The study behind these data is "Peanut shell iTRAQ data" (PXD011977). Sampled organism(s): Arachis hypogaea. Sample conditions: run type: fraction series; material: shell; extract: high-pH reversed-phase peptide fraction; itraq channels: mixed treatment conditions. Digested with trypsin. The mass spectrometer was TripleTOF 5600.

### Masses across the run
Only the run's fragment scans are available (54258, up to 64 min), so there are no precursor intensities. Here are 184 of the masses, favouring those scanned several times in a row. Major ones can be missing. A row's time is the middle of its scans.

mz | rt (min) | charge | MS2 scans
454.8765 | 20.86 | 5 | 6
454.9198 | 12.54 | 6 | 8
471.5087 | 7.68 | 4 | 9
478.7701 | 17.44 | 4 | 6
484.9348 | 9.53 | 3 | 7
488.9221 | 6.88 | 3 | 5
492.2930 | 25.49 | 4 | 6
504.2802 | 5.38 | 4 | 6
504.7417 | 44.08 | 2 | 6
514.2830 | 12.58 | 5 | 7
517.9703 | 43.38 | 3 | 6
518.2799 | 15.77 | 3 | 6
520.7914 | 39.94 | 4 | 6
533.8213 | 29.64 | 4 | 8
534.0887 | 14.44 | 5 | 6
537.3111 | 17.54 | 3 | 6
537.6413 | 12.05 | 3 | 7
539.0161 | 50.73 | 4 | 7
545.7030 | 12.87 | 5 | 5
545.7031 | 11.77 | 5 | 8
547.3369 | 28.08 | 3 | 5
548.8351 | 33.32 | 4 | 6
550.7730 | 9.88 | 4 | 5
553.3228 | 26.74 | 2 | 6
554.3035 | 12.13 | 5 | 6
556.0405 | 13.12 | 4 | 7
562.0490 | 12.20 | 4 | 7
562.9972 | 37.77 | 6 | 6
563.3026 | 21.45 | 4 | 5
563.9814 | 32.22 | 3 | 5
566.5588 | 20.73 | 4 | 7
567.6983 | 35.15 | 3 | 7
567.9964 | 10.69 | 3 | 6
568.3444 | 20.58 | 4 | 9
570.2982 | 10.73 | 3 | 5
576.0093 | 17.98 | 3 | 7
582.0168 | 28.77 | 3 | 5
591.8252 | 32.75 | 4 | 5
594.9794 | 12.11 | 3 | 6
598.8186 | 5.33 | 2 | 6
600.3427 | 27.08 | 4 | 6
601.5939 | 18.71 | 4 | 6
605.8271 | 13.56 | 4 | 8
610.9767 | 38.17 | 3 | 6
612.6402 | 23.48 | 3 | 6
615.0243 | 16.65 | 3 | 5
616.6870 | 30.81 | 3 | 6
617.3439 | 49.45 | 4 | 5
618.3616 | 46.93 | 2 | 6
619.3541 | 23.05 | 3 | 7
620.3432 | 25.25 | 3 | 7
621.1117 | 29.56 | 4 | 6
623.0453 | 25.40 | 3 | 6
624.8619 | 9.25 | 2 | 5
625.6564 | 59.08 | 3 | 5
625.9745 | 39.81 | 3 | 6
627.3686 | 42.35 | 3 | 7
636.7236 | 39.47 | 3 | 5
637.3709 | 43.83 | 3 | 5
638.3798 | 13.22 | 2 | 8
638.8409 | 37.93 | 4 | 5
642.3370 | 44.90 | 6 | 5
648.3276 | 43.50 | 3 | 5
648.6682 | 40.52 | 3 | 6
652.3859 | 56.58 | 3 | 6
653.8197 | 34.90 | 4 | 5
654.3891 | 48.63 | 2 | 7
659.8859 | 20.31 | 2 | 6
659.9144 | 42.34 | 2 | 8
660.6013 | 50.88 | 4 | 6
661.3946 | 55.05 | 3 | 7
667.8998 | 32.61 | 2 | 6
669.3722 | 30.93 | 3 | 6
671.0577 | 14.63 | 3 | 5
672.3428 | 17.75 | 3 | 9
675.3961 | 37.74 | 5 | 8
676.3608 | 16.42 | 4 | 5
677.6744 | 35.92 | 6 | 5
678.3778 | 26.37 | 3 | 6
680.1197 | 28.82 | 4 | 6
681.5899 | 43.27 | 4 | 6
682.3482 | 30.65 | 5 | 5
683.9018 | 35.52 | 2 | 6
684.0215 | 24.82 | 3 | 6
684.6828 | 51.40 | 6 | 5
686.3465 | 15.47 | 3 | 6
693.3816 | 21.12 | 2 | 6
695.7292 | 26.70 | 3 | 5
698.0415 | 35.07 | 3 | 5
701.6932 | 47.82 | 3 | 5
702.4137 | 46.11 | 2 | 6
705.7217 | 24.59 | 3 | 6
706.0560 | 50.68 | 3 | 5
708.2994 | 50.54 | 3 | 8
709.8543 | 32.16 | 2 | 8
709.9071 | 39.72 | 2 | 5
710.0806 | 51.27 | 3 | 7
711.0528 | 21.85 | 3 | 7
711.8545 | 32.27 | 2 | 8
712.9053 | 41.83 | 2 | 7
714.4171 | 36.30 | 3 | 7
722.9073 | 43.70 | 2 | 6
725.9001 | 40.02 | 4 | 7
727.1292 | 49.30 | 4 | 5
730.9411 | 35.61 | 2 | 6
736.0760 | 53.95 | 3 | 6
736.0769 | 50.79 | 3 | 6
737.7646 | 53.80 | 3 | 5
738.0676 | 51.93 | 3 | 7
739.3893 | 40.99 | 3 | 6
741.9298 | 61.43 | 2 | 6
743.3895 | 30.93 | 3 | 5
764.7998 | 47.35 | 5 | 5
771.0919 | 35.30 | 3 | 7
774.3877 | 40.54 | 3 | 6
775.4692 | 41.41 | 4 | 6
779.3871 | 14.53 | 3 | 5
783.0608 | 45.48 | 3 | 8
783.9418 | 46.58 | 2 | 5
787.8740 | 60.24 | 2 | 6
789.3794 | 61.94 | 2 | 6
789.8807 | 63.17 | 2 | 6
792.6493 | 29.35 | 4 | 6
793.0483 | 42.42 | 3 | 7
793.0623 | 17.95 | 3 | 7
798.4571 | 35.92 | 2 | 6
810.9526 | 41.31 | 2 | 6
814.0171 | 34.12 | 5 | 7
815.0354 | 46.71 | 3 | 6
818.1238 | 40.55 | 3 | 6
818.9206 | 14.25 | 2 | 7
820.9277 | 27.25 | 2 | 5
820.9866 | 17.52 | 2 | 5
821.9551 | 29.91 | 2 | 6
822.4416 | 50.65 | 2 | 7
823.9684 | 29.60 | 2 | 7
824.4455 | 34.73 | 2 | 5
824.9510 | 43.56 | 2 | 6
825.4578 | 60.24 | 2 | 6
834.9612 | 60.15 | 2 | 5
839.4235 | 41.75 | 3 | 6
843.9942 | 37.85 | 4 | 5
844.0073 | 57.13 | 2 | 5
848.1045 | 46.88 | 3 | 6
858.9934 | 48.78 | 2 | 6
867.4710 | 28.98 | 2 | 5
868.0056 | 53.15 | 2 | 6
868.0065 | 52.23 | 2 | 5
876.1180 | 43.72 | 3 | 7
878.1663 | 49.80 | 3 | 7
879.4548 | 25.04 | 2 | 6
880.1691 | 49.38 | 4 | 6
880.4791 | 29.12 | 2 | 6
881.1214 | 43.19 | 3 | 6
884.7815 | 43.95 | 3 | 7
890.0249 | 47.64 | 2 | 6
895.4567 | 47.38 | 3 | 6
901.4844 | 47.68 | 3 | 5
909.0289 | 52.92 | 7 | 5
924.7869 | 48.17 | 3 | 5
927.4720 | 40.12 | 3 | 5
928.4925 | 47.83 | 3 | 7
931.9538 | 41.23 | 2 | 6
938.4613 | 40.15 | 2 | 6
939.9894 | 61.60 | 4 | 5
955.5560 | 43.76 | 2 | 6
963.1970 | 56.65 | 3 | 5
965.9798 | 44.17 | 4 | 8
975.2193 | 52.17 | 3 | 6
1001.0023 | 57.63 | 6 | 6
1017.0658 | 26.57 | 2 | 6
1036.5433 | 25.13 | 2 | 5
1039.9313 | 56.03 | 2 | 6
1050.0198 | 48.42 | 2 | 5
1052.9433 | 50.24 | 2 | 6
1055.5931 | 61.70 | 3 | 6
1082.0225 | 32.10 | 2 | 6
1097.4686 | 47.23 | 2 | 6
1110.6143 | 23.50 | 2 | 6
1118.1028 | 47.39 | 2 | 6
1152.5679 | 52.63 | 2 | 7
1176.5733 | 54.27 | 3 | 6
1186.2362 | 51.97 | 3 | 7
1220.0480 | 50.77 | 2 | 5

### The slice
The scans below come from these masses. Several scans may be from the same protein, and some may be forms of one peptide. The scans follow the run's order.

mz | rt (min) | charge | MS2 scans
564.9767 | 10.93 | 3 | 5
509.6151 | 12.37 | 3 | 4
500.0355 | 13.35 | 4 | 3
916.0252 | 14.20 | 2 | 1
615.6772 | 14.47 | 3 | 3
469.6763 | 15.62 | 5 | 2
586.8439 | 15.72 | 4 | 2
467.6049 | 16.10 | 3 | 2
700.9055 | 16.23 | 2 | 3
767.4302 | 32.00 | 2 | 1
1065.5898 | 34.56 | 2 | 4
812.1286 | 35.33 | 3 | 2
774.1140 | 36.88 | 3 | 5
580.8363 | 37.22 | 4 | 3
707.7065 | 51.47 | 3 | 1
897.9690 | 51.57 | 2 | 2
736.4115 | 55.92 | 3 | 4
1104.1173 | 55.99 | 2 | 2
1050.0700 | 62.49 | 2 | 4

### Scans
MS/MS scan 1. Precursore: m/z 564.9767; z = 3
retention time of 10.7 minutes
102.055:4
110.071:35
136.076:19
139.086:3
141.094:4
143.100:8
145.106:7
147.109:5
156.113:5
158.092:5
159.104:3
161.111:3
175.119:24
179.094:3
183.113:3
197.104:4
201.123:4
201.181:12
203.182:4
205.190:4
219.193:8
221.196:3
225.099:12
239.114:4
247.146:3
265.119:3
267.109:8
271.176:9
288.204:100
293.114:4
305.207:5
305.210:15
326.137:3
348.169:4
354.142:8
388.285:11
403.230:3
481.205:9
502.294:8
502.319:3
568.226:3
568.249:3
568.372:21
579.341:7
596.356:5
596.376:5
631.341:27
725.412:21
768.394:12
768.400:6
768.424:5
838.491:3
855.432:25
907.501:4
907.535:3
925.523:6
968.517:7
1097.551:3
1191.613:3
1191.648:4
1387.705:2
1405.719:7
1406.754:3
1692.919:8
Annotated peaks: 175.119 y1 +R, 288.204 y2 +L, 403.230 y3 +D, 502.294 y4 +V, 631.341 y5 +E, 768.400 y6 +H, 855.432 y7 +S, 968.517 y8 +L, 1097.551 y9 +E, 596.376 b2 +[iTRAQ8plex]-KY, 725.412 b3 +E, 838.491 b4 +L, 925.523 b5 +S, 1191.648 b7 +HE, 1405.719 b9 +VD, 158.092 y1-NH3, 271.176 y2-NH3, 579.341 b2-NH3, 907.535 b5-H2O, 1387.705 b9-H2O, 568.372 a2, 1692.919 precursor, 183.113 int. LS-H2O, 197.104 int. SH-CO, 201.123 int. LS, 225.099 int. SH, 239.114 int. HE-CO, 265.119 int. YE-CO, 267.109 int. HE, 293.114 int. YE, 354.142 int. SHE, 481.205 int. HEVD, 102.055 imm(E), 110.071 imm(H), 136.076 imm(Y), 305.210 cleaved tag
Leading candidate: [iTRAQ8plex]-KYELSHEVDLR - 55% / K[iTRAQ8plex]YELSHEVDLR - 45%
From: a variant or close relative of Legume lectin domain-containing protein (Ahy_A09g041451, A0A445BCT0)

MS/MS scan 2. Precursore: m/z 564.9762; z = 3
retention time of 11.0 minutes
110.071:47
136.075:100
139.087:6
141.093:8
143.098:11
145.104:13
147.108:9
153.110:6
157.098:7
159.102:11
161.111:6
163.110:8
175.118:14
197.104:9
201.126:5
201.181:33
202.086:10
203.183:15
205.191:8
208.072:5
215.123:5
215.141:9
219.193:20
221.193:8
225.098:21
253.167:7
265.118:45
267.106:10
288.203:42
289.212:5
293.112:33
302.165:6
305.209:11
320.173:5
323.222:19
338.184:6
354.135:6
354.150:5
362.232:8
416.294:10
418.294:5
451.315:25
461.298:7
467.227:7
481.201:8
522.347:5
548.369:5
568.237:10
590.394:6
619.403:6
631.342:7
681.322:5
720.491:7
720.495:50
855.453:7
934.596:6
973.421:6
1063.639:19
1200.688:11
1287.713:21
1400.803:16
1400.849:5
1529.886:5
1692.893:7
Annotated peaks: 451.315 y1 +K[iTRAQ8plex], 720.495 y3 +LR, 934.596 y5 +VD, 1063.639 y6 +E, 1200.688 y7 +H, 1287.713 y8 +S, 1400.803 y9 +L, 293.112 b2 +YE, 973.421 b8, 590.394 y2-NH3, 265.118 a2, 197.104 int. SH-CO, 225.098 int. SH, 267.106 int. HE, 481.201 int. HEVD, 110.071 imm(H), 136.075 imm(Y), 305.209 cleaved tag
Leading candidate: YELSHEVDLRK[iTRAQ8plex] - 99%
From: a variant or close relative of Legume lectin domain-containing protein (Ahy_A09g041451, A0A445BCT0)

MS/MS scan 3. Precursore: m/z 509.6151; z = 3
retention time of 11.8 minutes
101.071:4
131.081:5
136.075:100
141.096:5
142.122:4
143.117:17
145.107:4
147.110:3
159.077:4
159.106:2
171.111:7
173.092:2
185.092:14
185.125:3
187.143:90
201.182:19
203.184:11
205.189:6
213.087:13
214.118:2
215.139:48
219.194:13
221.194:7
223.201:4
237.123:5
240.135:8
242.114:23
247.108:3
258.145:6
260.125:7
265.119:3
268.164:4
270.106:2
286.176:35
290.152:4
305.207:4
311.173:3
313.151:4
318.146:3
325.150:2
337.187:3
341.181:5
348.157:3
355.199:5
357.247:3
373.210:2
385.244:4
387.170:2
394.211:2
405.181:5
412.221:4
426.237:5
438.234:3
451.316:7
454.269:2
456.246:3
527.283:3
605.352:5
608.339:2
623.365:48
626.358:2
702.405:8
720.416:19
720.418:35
Annotated peaks: 451.316 y1 +K[iTRAQ8plex], 623.365 y3 +DG, 720.418 y4 +P, 215.139 b2 +TL, 286.176 b3 +A, 385.244 b4 +V, 605.352 y3-H2O, 702.405 y4-H2O, 268.164 b3-H2O, 454.269 b5-H2O, 187.143 a2, 357.247 a4, 131.081 int. SA-CO, 143.117 int. AV-CO, 159.077 int. SA, 171.111 int. AV, 173.092 int. AT, 185.092 int. PD-CO, 213.087 int. PD, 237.123 int. TY-CO, 240.135 int. AVS-H2O, 242.114 int. SAT-H2O, 247.108 int. TY-H2O, 258.145 int. AVS, 260.125 int. SAT, 265.119 int. TY, 270.106 int. PDG, 136.075 imm(Y)
Leading candidate: TLAVSATYPDGK[iTRAQ8plex] - 99%
From: a variant or close relative of Legume lectin domain-containing protein (Ahy_A09g041451, A0A445BCT0)

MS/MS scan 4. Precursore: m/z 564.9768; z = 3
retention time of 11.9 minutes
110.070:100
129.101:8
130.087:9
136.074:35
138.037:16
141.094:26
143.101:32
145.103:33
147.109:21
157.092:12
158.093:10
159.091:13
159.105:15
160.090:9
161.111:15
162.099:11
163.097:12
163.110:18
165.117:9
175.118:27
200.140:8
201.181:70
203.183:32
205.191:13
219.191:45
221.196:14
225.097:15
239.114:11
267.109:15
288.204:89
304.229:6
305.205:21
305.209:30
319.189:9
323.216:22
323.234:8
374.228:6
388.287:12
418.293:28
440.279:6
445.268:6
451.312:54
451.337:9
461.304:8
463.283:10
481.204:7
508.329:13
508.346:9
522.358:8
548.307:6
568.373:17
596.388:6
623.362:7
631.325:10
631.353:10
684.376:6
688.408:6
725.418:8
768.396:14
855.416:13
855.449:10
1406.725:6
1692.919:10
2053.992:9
Annotated peaks: 175.118 y1 +R, 288.204 y2 +L, 631.353 y5 +EVD, 768.396 y6 +H, 855.416 y7 +S, 725.418 b3 +K[iTRAQ8plex]YE, 158.093 y1-NH3, 568.373 a2, 1692.919 precursor, 481.204 int. HEVD, 110.070 imm(H), 136.074 imm(Y)
Leading candidate: K[iTRAQ8plex]YELSHEVDLR - 60% / something else - 40%
From: a variant or close relative of Legume lectin domain-containing protein (Ahy_A09g041451, A0A445BCT0), if the peptide is right

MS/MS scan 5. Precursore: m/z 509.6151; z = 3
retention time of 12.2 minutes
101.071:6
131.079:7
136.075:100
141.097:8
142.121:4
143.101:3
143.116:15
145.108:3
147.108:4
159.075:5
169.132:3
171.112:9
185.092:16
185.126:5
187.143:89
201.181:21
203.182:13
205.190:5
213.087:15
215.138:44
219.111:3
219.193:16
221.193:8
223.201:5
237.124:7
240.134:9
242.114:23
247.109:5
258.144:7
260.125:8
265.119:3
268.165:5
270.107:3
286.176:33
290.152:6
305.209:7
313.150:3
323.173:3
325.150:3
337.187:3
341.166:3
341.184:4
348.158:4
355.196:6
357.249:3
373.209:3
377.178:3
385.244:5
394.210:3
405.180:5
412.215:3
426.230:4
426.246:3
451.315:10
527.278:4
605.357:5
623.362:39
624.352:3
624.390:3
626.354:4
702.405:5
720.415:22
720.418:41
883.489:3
The same precursor as scan 3 and at about the same time. Recurring here: that scan's b2, b3, b4, y1, y3 and y4.
Annotated peaks: 451.315 y1 +K[iTRAQ8plex], 623.362 y3 +DG, 720.418 y4 +P, 883.489 y5 +Y, 215.138 b2 +TL, 286.176 b3 +A, 385.244 b4 +V, 605.357 y3-H2O, 702.405 y4-H2O, 268.165 b3-H2O, 626.354 b7-H2O, 187.143 a2, 357.249 a4, 143.116 int. AV-CO, 159.075 int. SA, 171.112 int. AV, 185.092 int. PD-CO, 185.126 int. LA, 213.087 int. PD, 237.124 int. TY-CO, 240.134 int. AVS-H2O, 242.114 int. SAT-H2O, 247.109 int. TY-H2O, 258.144 int. AVS, 260.125 int. SAT, 265.119 int. TY, 270.107 int. PDG, 136.075 imm(Y), 305.209 cleaved tag
Leading candidate: TLAVSATYPDGK[iTRAQ8plex] - 99%
From: a variant or close relative of Legume lectin domain-containing protein (Ahy_A09g041451, A0A445BCT0)

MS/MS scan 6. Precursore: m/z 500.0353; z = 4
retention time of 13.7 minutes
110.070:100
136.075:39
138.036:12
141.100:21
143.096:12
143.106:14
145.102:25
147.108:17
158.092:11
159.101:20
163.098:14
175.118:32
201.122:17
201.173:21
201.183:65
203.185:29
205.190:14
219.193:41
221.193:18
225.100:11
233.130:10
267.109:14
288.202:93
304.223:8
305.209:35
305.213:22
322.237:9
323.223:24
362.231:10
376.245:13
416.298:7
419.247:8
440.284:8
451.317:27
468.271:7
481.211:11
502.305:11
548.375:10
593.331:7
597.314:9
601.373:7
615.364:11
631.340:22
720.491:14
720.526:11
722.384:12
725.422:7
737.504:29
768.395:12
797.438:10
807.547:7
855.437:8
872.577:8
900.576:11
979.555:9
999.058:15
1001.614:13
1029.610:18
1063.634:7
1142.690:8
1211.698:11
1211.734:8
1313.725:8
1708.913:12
Annotated peaks: 175.118 y1 +R, 288.202 y2 +L, 502.305 y4 +VD, 631.340 y5 +E, 768.395 y6 +H, 855.437 y7 +S, 737.504 b1 +[iTRAQ8plex]-K[iTRAQ8plex], 900.576 b2 +Y, 1029.610 b3 +E, 1142.690 b4 +L, 615.364 b5 2+ +S, 158.092 y1-NH3, 1211.734 b5-H2O, 872.577 a2, 1001.614 a3, 999.058 precursor 2+, 110.070 imm(H), 136.075 imm(Y), 305.213 cleaved tag
Leading candidate: [iTRAQ8plex]-K[iTRAQ8plex]YELSHEVDLR - 99%
From: a variant or close relative of Legume lectin domain-containing protein (Ahy_A09g041451, A0A445BCT0)

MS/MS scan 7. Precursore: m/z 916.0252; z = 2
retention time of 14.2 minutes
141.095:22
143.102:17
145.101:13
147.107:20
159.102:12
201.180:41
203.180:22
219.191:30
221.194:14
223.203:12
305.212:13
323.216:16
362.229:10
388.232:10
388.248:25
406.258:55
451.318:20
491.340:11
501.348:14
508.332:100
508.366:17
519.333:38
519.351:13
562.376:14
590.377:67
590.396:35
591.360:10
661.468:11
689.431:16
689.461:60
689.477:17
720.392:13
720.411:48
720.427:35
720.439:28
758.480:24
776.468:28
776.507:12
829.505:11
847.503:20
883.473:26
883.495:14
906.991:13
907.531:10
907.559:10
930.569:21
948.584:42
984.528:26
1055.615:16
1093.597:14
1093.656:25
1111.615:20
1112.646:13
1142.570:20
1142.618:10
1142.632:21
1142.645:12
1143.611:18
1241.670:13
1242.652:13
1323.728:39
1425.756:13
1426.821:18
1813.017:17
Against scan 3, this peptide measures about 304.21 Da heavier. The peaks in common include that scan's y1 and y4. Shifted by that mass: that scan's b2 to 519.351, b3 to 590.377, b4 to 689.461.
Annotated peaks: 451.318 y1 +K[iTRAQ8plex], 508.332 y2 +G, 720.427 y4 +PD, 883.473 y5 +Y, 984.528 y6 +T, 1142.618 y8 +SA, 1241.670 y9 +V, 406.258 b1 +[iTRAQ8plex]-T, 519.351 b2 +L, 590.377 b3 +A, 689.461 b4 +V, 776.468 b5 +S, 847.503 b6 +A, 948.584 b7 +T, 1111.615 b8 +Y, 1323.728 b10 +PD, 758.480 b5-H2O, 829.505 b6-H2O, 930.569 b7-H2O, 491.340 a2, 562.376 a3, 305.212 cleaved tag
Leading candidate: [iTRAQ8plex]-TLAVSATYPDGK[iTRAQ8plex] - 99%
From: a variant or close relative of Legume lectin domain-containing protein (Ahy_A09g041451, A0A445BCT0)

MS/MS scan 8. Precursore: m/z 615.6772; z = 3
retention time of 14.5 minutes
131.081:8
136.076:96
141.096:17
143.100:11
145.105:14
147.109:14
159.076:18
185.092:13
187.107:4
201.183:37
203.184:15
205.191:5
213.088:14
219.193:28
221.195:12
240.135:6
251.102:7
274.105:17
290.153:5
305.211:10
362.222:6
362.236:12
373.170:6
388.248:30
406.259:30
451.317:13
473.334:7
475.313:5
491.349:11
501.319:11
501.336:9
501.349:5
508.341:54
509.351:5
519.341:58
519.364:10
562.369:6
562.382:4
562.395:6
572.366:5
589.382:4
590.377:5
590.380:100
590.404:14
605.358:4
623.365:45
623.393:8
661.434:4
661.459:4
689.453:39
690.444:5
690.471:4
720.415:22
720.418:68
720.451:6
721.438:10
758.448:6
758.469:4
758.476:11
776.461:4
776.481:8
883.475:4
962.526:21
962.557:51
Annotated peaks: 451.317 y1 +K[iTRAQ8plex], 508.341 y2 +G, 623.365 y3 +D, 720.418 y4 +P, 883.475 y5 +Y, 406.259 b1 +[iTRAQ8plex]-T, 519.341 b2 +L, 590.380 b3 +A, 689.453 b4 +V, 776.481 b5 +S, 605.358 y3-H2O, 501.336 b2-H2O, 572.366 b3-H2O, 758.469 b5-H2O, 491.349 a2, 562.382 a3, 131.081 int. SA-CO, 159.076 int. SA, 185.092 int. PD-CO, 187.107 int. VS, 213.088 int. PD, 274.105 int. SAN[Deamidated], 373.170 int. VSAN[Deamidated], 136.076 imm(Y), 305.211 cleaved tag
Leading candidate: [iTRAQ8plex]-TLAVSAN[Deamidated]YPDGK[iTRAQ8plex] - 98%
From: Legume lectin domain-containing protein (Ahy_A09g041451, A0A445BCT0)

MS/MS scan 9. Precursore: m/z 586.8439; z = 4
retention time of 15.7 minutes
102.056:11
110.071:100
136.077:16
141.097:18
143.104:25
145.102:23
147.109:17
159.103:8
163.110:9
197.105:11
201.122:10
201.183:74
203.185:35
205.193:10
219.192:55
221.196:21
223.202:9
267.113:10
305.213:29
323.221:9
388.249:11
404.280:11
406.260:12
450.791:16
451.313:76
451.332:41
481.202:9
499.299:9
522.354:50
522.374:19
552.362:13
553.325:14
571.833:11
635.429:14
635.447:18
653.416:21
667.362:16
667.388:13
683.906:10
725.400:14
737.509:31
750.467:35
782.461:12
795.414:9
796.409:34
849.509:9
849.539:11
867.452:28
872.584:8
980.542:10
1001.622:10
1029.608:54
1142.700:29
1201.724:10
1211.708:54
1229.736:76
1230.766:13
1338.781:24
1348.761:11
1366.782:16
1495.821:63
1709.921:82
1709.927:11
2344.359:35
Annotated peaks: 451.313 y1 +K[iTRAQ8plex], 522.354 y2 +A, 635.447 y3 +L, 750.467 y4 +D, 849.539 y5 +V, 737.509 b1 +[iTRAQ8plex]-K[iTRAQ8plex], 450.791 b2 2+ +Y, 1029.608 b3 +E, 1142.700 b4 +L, 1229.736 b5 +S, 1366.782 b6 +H, 683.906 b6 2+, 1495.821 b7 +E, 1709.927 b9 +VD, 795.414 y11-H2O 2+, 1211.708 b5-H2O, 1348.761 b6-H2O, 872.584 a2, 1001.622 a3, 2344.359 precursor, 201.122 int. LS, 481.202 int. HEVD, 102.056 imm(E), 110.071 imm(H), 136.077 imm(Y), 305.213 cleaved tag
Leading candidate: [iTRAQ8plex]-K[iTRAQ8plex]YELSHEVDLAK[iTRAQ8plex] - 99%
From: Legume lectin domain-containing protein (Ahy_A09g041451, A0A445BCT0)

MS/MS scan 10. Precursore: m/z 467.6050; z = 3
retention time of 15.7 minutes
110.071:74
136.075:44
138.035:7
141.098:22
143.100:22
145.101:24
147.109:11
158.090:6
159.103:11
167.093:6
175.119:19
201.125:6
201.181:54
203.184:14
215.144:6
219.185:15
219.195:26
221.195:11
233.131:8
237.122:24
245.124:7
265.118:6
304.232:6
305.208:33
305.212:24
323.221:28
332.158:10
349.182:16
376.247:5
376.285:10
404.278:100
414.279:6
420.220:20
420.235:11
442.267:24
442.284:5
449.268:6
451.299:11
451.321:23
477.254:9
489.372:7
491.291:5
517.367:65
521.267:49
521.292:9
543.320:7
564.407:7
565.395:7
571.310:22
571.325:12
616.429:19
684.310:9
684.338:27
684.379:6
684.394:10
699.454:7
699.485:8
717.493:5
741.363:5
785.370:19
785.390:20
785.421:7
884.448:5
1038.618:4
Annotated peaks: 175.119 y1 +R, 349.182 y3 +SS, 420.220 y4 +A, 521.267 y5 +T, 684.338 y6 +Y, 785.370 y7 +T, 884.448 y8 +V, 404.278 b1 +[iTRAQ8plex]-V, 517.367 b2 +L, 616.429 b3 +V, 717.493 b4 +T, 158.090 y1-NH3, 245.124 y2-NH3, 332.158 y3-NH3, 376.285 a1, 489.372 a2, 136.075 imm(Y), 305.212 cleaved tag
Leading candidate: [iTRAQ8plex]-VLVTYTASSR - 99%
From: Legume lectin domain-containing protein (Ahy_A09g041451, A0A445BCT0)

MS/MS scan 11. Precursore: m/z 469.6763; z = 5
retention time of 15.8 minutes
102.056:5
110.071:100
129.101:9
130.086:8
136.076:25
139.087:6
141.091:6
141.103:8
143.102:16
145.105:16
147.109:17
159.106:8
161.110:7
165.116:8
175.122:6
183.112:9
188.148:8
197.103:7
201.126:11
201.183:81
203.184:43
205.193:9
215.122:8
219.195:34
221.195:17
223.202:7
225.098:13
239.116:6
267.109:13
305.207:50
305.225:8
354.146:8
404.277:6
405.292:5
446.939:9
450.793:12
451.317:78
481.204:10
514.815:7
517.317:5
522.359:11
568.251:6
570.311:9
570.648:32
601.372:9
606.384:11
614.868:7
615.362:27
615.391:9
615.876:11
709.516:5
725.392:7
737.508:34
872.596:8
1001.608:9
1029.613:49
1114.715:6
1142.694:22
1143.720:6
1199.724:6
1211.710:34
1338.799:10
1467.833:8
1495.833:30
The same neutral mass as scan 9, in a different charge state and at about the same time. The peaks in common include scan 9's b1, b2 2+, b3, b4, b7, y1 and y2.
Annotated peaks: 451.317 y1 +K[iTRAQ8plex], 522.359 y2 +A, 737.508 b1 +[iTRAQ8plex]-K[iTRAQ8plex], 450.793 b2 2+ +Y, 1029.613 b3 +E, 1142.694 b4 +L, 615.362 b5 2+ +S, 1495.833 b7 +HE, 570.648 b9 3+ +VD, 1211.710 b5-H2O, 709.516 a1, 872.596 a2, 1001.608 a3, 1467.833 a7, 197.103 int. SH-CO, 225.098 int. SH, 267.109 int. HE, 481.204 int. HEVD, 102.056 imm(E), 110.071 imm(H), 136.076 imm(Y)
Leading candidate: [iTRAQ8plex]-K[iTRAQ8plex]YELSHEVDLAK[iTRAQ8plex] - 99%
From: Legume lectin domain-containing protein (Ahy_A09g041451, A0A445BCT0)

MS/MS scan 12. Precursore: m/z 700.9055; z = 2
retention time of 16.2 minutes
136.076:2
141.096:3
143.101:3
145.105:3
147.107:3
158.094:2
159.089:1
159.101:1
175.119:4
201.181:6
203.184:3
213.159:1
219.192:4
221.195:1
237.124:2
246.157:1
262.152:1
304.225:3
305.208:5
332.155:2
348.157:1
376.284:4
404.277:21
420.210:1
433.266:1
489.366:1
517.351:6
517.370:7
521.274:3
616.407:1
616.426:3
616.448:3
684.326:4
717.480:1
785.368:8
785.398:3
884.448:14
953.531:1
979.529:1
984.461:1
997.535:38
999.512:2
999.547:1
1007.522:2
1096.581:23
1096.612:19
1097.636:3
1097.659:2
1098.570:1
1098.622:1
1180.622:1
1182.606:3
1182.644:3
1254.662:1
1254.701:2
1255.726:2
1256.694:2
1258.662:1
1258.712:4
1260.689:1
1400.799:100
Same neutral mass as scan 10, in a different charge state. Recurring here: scan 10's b2, b3, b4, y1, y5, y6, y7 and y8.
Annotated peaks: 175.119 y1 +R, 262.152 y2 +S, 521.274 y5 +TAS, 684.326 y6 +Y, 785.368 y7 +T, 884.448 y8 +V, 997.535 y9 +L, 404.277 b1 +[iTRAQ8plex]-V, 517.370 b2 +L, 616.426 b3 +V, 717.480 b4 +T, 158.094 y1-NH3, 332.155 y3-NH3, 979.529 y9-H2O, 376.284 a1, 489.366 a2, 1400.799 precursor, 136.076 imm(Y)
Leading candidate: [iTRAQ8plex]-VLVTYTASSR - 99%
From: Legume lectin domain-containing protein (Ahy_A09g041451, A0A445BCT0)

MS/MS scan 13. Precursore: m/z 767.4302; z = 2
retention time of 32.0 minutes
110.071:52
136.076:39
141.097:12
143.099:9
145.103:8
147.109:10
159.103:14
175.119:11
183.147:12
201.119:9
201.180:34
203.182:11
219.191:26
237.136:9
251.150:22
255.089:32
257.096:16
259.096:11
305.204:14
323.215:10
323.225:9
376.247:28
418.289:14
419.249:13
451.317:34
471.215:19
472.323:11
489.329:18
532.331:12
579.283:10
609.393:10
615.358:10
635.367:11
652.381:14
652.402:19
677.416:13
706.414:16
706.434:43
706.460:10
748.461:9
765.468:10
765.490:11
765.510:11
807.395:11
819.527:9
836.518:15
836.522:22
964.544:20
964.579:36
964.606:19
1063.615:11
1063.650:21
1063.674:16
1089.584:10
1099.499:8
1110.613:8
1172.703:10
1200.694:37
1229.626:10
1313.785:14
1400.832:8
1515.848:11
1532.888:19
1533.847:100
Annotated peaks: 471.215 y4, 376.247 b1 +[iTRAQ8plex]-A, 489.329 b2 +L, 652.402 b3 +Y, 765.490 b4 +L, 836.518 b5 +A, 964.579 b6 +Q, 1063.650 b7 +V, 1200.694 b8 +H, 1313.785 b9 +L, 1400.832 b10 +S, 1172.703 a8, 110.071 imm(H), 136.076 imm(Y)
Leading candidate: [iTRAQ8plex]-ALYLAQVHLSD - 99%
From: Legume lectin domain-containing protein (Ahy_A09g041451, A0A445BCT0)

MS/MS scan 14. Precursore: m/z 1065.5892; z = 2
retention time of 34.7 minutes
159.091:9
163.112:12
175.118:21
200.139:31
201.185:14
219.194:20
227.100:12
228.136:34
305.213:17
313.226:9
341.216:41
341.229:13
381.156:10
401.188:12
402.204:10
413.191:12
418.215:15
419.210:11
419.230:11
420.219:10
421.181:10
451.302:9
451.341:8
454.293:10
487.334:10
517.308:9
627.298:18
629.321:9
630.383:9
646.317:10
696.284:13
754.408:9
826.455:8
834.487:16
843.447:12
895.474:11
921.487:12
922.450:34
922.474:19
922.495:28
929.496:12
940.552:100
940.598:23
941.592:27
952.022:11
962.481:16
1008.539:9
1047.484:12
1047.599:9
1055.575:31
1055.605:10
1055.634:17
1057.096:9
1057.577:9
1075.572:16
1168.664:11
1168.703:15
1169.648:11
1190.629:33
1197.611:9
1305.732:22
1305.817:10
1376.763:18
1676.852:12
Annotated peaks: 175.118 y1 +R, 517.308 y4 +QLT, 630.383 y5 +L, 940.552 y8 +PNV, 1055.575 y9 +D, 1168.664 y10 +I, 1305.732 y11 +H, 1376.763 y12 +A, 1676.852 y15 +QGD, 895.474 y16 2+ +L, 952.022 y17 2+ +I, 228.136 b2 +NL, 341.216 b3 +I, 754.408 b7, 1075.572 b10 +AHI, 1190.629 b11 +D, 1057.577 b10-H2O, 200.139 a2, 313.226 a3
Leading candidate: NLILQGDAHIDPNVLQLTR - 99%
From: Legume lectin domain-containing protein (Ahy_A09g041451, A0A445BCT0)

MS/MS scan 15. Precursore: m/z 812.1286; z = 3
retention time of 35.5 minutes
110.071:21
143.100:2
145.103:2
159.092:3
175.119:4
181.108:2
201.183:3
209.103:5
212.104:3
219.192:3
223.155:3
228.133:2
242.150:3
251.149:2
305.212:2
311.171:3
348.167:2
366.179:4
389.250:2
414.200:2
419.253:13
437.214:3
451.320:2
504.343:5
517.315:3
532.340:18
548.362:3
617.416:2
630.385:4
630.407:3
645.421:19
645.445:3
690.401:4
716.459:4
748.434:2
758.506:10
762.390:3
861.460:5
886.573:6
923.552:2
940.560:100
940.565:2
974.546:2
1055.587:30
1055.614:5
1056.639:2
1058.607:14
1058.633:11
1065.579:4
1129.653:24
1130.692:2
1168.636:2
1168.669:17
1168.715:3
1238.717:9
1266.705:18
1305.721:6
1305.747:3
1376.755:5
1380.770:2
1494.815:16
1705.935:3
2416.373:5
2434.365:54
Compared with scan 14, this peptide measures about 304.20 Da heavier. Shared peaks include that scan's y1, y4, y5, y8, y9, y10, y11 and y12. Shifted by that mass: scan 14's b2 to 532.340, b3 to 645.421, b7 to 1058.607, b11 to 1494.815.
Annotated peaks: 175.119 y1 +R, 389.250 y3 +LT, 517.315 y4 +Q, 630.385 y5 +L, 940.560 y8 +PNV, 1055.587 y9 +D, 1168.669 y10 +I, 1305.721 y11 +H, 1376.755 y12 +A, 419.253 b1 +[iTRAQ8plex]-N, 532.340 b2 +L, 645.421 b3 +I, 758.506 b4 +L, 886.573 b5 +Q, 1058.607 b7 +GD, 1129.653 b8 +A, 1266.705 b9 +H, 690.401 b10 2+ +I, 1494.815 b11 +D, 1705.935 b13 +PN, 504.343 a2, 1238.717 a9, 2434.365 precursor, 181.108 int. AH-CO, 209.103 int. AH, 212.104 int. PN, 223.155 int. HI-CO, 242.150 int. LQ, 251.149 int. HI, 311.171 int. PNV, 366.179 int. HID, 414.200 int. LQGD, 437.214 int. DAHI, 110.071 imm(H), 305.212 cleaved tag
Leading candidate: [iTRAQ8plex]-NLILQGDAHIDPNVLQLTR - 99%
From: Legume lectin domain-containing protein (Ahy_A09g041451, A0A445BCT0)

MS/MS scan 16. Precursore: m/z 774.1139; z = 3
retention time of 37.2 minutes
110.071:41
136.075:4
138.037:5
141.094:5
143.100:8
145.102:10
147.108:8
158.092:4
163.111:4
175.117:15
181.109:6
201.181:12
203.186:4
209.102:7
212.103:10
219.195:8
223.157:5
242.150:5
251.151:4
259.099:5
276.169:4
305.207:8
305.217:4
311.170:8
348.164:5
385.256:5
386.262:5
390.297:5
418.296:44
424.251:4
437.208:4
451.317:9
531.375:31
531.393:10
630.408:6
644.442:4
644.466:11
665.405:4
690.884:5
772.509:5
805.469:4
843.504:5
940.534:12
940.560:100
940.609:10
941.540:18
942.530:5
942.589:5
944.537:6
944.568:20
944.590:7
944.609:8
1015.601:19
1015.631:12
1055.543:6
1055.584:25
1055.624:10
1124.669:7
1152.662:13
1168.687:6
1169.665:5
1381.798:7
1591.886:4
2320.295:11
Against scan 15, this peptide measures about 114.04 Da lighter. Recurring here: scan 15's y1, y8, y9 and y10. Shifted by that mass: that scan's b2 to 418.296 (b1 here), b3 to 531.375 (b2 here), b4 to 644.466 (b3 here), b7 to 944.568 (b6 here), b8 to 1015.601 (b7 here).
Annotated peaks: 175.117 y1 +R, 276.169 y2 +T, 843.504 y7, 940.560 y8 +P, 1055.584 y9 +D, 1168.687 y10 +I, 418.296 b1 +[iTRAQ8plex]-L, 531.375 b2 +I, 644.466 b3 +L, 772.509 b4 +Q, 944.568 b6 +GD, 1015.601 b7 +A, 1152.662 b8 +H, 690.884 b10 2+ +ID, 1591.886 b12 +PN, 158.092 y1-NH3, 390.297 a1, 1124.669 a8, 181.109 int. AH-CO, 209.102 int. AH, 212.103 int. PN, 223.157 int. HI-CO, 242.150 int. LQ, 251.151 int. HI, 311.170 int. PNV, 110.071 imm(H)
Leading candidate: [iTRAQ8plex]-LILQGDAHIDPNVLQLTR - 99%
From: Legume lectin domain-containing protein (Ahy_A09g041451, A0A445BCT0)

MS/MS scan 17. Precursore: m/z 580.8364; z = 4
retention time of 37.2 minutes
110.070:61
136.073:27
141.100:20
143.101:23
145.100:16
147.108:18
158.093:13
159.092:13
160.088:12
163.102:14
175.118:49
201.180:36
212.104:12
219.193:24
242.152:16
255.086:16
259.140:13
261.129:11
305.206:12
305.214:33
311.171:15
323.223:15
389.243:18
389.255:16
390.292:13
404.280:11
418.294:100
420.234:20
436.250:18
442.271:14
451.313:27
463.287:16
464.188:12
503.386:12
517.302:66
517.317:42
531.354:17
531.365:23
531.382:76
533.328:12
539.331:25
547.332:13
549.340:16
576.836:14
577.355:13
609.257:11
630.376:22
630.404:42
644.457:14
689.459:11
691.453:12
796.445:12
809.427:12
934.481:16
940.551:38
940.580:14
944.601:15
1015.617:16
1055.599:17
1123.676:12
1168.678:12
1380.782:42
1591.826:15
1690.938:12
The same neutral mass as scan 16, in a different charge state and at about the same time. Recurring here: scan 16's b1, b2, b3, b7, y1, y8, y9 and y10.
Annotated peaks: 175.118 y1 +R, 389.255 y3 +LT, 517.302 y4 +Q, 630.404 y5 +L, 940.551 y8 +PNV, 1055.599 y9 +D, 1168.678 y10 +I, 418.294 b1 +[iTRAQ8plex]-L, 531.382 b2 +I, 644.457 b3 +L, 1015.617 b7, 576.836 b8 2+ +H, 1380.782 b10 +ID, 796.445 b12 2+ +PN, 1690.938 b13 +V, 158.093 y1-NH3, 259.140 y2-NH3, 503.386 a2, 212.104 int. PN, 242.152 int. LQ, 311.171 int. PNV, 110.070 imm(H), 305.214 cleaved tag
Leading candidate: [iTRAQ8plex]-LILQGDAHIDPNVLQLTR - 99%
From: Legume lectin domain-containing protein (Ahy_A09g041451, A0A445BCT0)

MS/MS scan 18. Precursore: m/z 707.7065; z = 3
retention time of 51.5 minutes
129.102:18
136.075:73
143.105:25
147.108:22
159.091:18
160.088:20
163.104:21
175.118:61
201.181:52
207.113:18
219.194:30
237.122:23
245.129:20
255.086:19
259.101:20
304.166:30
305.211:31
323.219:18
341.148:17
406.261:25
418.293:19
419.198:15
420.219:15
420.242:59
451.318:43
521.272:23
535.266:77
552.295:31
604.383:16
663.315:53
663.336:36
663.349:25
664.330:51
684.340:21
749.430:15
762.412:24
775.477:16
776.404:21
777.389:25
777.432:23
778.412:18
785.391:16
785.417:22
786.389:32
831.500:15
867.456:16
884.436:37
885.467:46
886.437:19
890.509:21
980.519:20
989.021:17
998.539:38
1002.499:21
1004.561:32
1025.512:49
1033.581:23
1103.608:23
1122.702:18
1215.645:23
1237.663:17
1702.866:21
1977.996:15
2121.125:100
Annotated peaks: no assignments
Leading candidate: unidentified

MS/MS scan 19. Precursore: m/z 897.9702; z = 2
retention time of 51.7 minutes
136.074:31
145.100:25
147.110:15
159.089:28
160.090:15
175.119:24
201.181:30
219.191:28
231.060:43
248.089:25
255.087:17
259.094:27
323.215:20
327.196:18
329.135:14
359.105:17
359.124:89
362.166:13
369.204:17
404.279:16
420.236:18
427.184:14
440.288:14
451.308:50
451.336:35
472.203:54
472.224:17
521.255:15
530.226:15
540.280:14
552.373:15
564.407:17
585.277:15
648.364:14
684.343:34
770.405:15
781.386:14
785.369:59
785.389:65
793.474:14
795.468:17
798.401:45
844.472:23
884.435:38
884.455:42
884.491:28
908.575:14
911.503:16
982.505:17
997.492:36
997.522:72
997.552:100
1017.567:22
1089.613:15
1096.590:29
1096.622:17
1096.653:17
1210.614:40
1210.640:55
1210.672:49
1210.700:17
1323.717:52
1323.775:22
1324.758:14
Compared with scan 12, the neutral mass is about 394.13 Da heavier. Shared peaks include that scan's y1, y7, y8 and y9. Moved by the same mass: that scan's b1 to 798.401 (b7 here).
Annotated peaks: 175.119 y1 +R, 684.343 y6, 785.369 y7 +T, 884.455 y8 +V, 997.522 y9 +L, 1096.590 y10 +V, 1210.640 y11 +N, 1323.717 y12 +L, 231.060 b2 +DD, 359.124 b3 +Q, 472.203 b4 +I, 585.277 b5 +L, 798.401 b7 +NV, 540.280 y10-NH3 2+, 781.386 b7-NH3, 770.405 a7, 440.288 int. ILNV, 136.074 imm(Y)
Leading candidate: DDQILNVLVTYTASSR - 99%
From: Legume lectin domain-containing protein (Ahy_A09g041451, A0A445BCT0)

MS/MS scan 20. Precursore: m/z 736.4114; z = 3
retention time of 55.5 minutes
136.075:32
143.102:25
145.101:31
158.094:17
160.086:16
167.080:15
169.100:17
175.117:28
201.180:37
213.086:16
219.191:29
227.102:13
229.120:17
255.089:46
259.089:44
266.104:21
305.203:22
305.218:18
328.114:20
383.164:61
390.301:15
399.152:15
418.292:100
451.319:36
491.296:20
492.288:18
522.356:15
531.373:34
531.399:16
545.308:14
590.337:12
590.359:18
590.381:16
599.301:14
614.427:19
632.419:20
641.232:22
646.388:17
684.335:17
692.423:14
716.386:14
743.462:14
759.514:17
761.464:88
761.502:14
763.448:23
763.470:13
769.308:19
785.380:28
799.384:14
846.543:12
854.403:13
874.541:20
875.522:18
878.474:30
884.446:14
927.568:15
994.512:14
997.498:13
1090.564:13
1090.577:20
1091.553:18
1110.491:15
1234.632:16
Annotated peaks: 175.117 y1 +R, 492.288 y4 +GFL, 763.448 y7 +ASL, 878.474 y8 +D, 1090.564 y10 +PD, 418.292 b1 +[iTRAQ8plex]-L, 531.373 b2 +I, 632.419 b3 +T, 761.464 b4 +E, 874.541 b5 +L, 158.094 y1-NH3, 614.427 b3-H2O, 743.462 b4-H2O, 390.301 a1
Leading candidate: [iTRAQ8plex]-LITELVGSPDDASLGFLR - 99%
From: mitogen-activated protein kinase (Ahy_A02g009876, A0A445EIF8)

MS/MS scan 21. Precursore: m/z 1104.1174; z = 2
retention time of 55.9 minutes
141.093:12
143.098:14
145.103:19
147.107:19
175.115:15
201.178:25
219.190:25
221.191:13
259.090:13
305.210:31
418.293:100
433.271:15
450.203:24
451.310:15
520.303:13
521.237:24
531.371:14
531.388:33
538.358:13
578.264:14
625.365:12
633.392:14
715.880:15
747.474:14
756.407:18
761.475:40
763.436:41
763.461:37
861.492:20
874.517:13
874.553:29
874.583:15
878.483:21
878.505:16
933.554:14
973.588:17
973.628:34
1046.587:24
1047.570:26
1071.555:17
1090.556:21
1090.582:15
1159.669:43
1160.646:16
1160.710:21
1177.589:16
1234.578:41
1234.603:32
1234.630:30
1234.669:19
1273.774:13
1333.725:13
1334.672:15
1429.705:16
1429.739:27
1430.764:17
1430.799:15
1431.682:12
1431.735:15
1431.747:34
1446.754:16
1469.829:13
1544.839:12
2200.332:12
Same neutral mass as scan 20, at another charge and at about the same time. The peaks in common include scan 20's b1, b4, b5, y7, y8 and y10.
Annotated peaks: 763.436 y7, 878.483 y8 +D, 1090.556 y10 +PD, 1177.589 y11 +S, 1234.603 y12 +G, 1446.754 y14 +LV, 418.293 b1 +[iTRAQ8plex]-L, 531.388 b2 +I, 761.475 b4 +TE, 874.553 b5 +L, 973.628 b6 +V, 1429.739 y14-NH3
Leading candidate: [iTRAQ8plex]-LITELVGSPDDASLGFLR - 99%
From: mitogen-activated protein kinase (Ahy_A02g009876, A0A445EIF8)

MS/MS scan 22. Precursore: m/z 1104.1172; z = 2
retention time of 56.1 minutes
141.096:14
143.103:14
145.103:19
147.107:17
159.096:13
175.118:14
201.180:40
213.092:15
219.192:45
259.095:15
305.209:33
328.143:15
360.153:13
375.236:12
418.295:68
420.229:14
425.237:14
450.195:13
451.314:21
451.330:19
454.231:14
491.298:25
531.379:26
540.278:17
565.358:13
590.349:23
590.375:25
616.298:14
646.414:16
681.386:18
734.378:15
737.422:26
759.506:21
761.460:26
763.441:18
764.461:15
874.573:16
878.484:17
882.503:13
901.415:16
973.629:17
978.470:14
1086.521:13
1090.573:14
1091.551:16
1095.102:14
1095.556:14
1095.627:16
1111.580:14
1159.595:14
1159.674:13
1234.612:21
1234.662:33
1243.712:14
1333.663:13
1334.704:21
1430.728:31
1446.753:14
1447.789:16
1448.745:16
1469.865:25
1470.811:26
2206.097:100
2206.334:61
The same precursor as scan 21 and at about the same time. The peaks in common include that scan's b2, b4, b6, y7, y8, y10, y12 and y14.
Annotated peaks: 175.118 y1 +R, 763.441 y7, 878.484 y8 +D, 1090.573 y10 +PD, 1234.612 y12 +GS, 1333.663 y13 +V, 1446.753 y14 +L, 418.295 b1 +[iTRAQ8plex]-L, 531.379 b2 +I, 761.460 b4 +TE, 973.629 b6 +LV, 1159.595 y11-H2O, 1095.102 precursor-H2O 2+, 305.209 cleaved tag
Leading candidate: [iTRAQ8plex]-LITELVGSPDDASLGFLR - 99%
From: mitogen-activated protein kinase (Ahy_A02g009876, A0A445EIF8)

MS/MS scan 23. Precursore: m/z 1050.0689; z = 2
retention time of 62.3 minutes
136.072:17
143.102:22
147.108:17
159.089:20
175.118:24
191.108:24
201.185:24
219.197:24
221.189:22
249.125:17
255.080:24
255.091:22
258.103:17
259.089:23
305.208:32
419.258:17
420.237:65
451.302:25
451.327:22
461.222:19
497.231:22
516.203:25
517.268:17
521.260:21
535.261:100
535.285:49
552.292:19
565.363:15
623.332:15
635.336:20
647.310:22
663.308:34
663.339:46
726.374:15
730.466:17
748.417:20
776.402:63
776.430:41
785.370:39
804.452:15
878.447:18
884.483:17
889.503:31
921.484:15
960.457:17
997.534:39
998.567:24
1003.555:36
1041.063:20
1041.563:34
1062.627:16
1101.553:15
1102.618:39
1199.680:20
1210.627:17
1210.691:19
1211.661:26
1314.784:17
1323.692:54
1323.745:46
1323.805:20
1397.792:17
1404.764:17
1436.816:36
Compared with scan 19, this peptide measures about 304.20 Da heavier. Recurring here: that scan's y1, y7, y9, y11 and y12. Shifted by that mass: scan 19's b2 to 535.261, b4 to 776.402, b7 to 1102.618.
Annotated peaks: 175.118 y1 +R, 521.260 y5, 785.370 y7 +TY, 997.534 y9 +LV, 1210.627 y11 +NV, 1323.745 y12 +L, 1436.816 y13 +I, 420.237 b1 +[iTRAQ8plex]-D, 535.261 b2 +D, 776.402 b4 +QI, 889.503 b5 +L, 1003.555 b6 +N, 1102.618 b7 +V, 1397.792 b10-H2O, 635.336 a3, 748.417 a4, 1041.063 precursor-H2O 2+, 1041.563 precursor-NH3 2+
Leading candidate: [iTRAQ8plex]-DDQILNVLVTYTASSR - 99%
From: Legume lectin domain-containing protein (Ahy_A09g041451, A0A445BCT0)

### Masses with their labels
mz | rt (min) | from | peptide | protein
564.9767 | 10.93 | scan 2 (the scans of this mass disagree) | YELSHEVDLRK[iTRAQ8plex] | a variant or close relative of Legume lectin domain-containing protein (A0A445BCT0)
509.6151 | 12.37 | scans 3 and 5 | TLAVSATYPDGK[iTRAQ8plex] | a variant or close relative of Legume lectin domain-containing protein (A0A445BCT0)
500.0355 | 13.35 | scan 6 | [iTRAQ8plex]-K[iTRAQ8plex]YELSHEVDLR | a variant or close relative of Legume lectin domain-containing protein (A0A445BCT0)
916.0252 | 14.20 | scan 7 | [iTRAQ8plex]-TLAVSATYPDGK[iTRAQ8plex] | a variant or close relative of Legume lectin domain-containing protein (A0A445BCT0)
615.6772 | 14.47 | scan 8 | [iTRAQ8plex]-TLAVSAN[Deamidated]YPDGK[iTRAQ8plex] | Legume lectin domain-containing protein (A0A445BCT0)
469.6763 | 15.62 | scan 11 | [iTRAQ8plex]-K[iTRAQ8plex]YELSHEVDLAK[iTRAQ8plex] | Legume lectin domain-containing protein (A0A445BCT0)
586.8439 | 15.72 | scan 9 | [iTRAQ8plex]-K[iTRAQ8plex]YELSHEVDLAK[iTRAQ8plex] | Legume lectin domain-containing protein (A0A445BCT0)
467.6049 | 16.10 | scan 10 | [iTRAQ8plex]-VLVTYTASSR | Legume lectin domain-containing protein (A0A445BCT0)
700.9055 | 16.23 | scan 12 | [iTRAQ8plex]-VLVTYTASSR | Legume lectin domain-containing protein (A0A445BCT0)
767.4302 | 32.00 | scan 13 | [iTRAQ8plex]-ALYLAQVHLSD | Legume lectin domain-containing protein (A0A445BCT0)
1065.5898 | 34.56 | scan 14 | NLILQGDAHIDPNVLQLTR | Legume lectin domain-containing protein (A0A445BCT0)
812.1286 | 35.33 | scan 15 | [iTRAQ8plex]-NLILQGDAHIDPNVLQLTR | Legume lectin domain-containing protein (A0A445BCT0)
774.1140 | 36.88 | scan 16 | [iTRAQ8plex]-LILQGDAHIDPNVLQLTR | Legume lectin domain-containing protein (A0A445BCT0)
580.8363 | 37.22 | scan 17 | [iTRAQ8plex]-LILQGDAHIDPNVLQLTR | Legume lectin domain-containing protein (A0A445BCT0)
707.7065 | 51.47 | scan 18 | no label | -
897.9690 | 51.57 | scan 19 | DDQILNVLVTYTASSR | Legume lectin domain-containing protein (A0A445BCT0)
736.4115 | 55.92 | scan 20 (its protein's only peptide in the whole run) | [iTRAQ8plex]-LITELVGSPDDASLGFLR | mitogen-activated protein kinase (A0A445EIF8) (rests on one peptide)
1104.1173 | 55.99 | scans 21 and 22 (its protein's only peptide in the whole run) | [iTRAQ8plex]-LITELVGSPDDASLGFLR | mitogen-activated protein kinase (A0A445EIF8) (rests on one peptide)
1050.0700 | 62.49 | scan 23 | [iTRAQ8plex]-DDQILNVLVTYTASSR | Legume lectin domain-containing protein (A0A445BCT0)

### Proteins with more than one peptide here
- Scans 1, 2, 3, 5, 6, 7, 8, 9, 10, 11, 12, 13, 14, 15, 16, 17, 19 and 23: 10 peptides of Legume lectin domain-containing protein (Ahy_A09g041451, A0A445BCT0) or of its close relatives. Scan 4 may belong here too.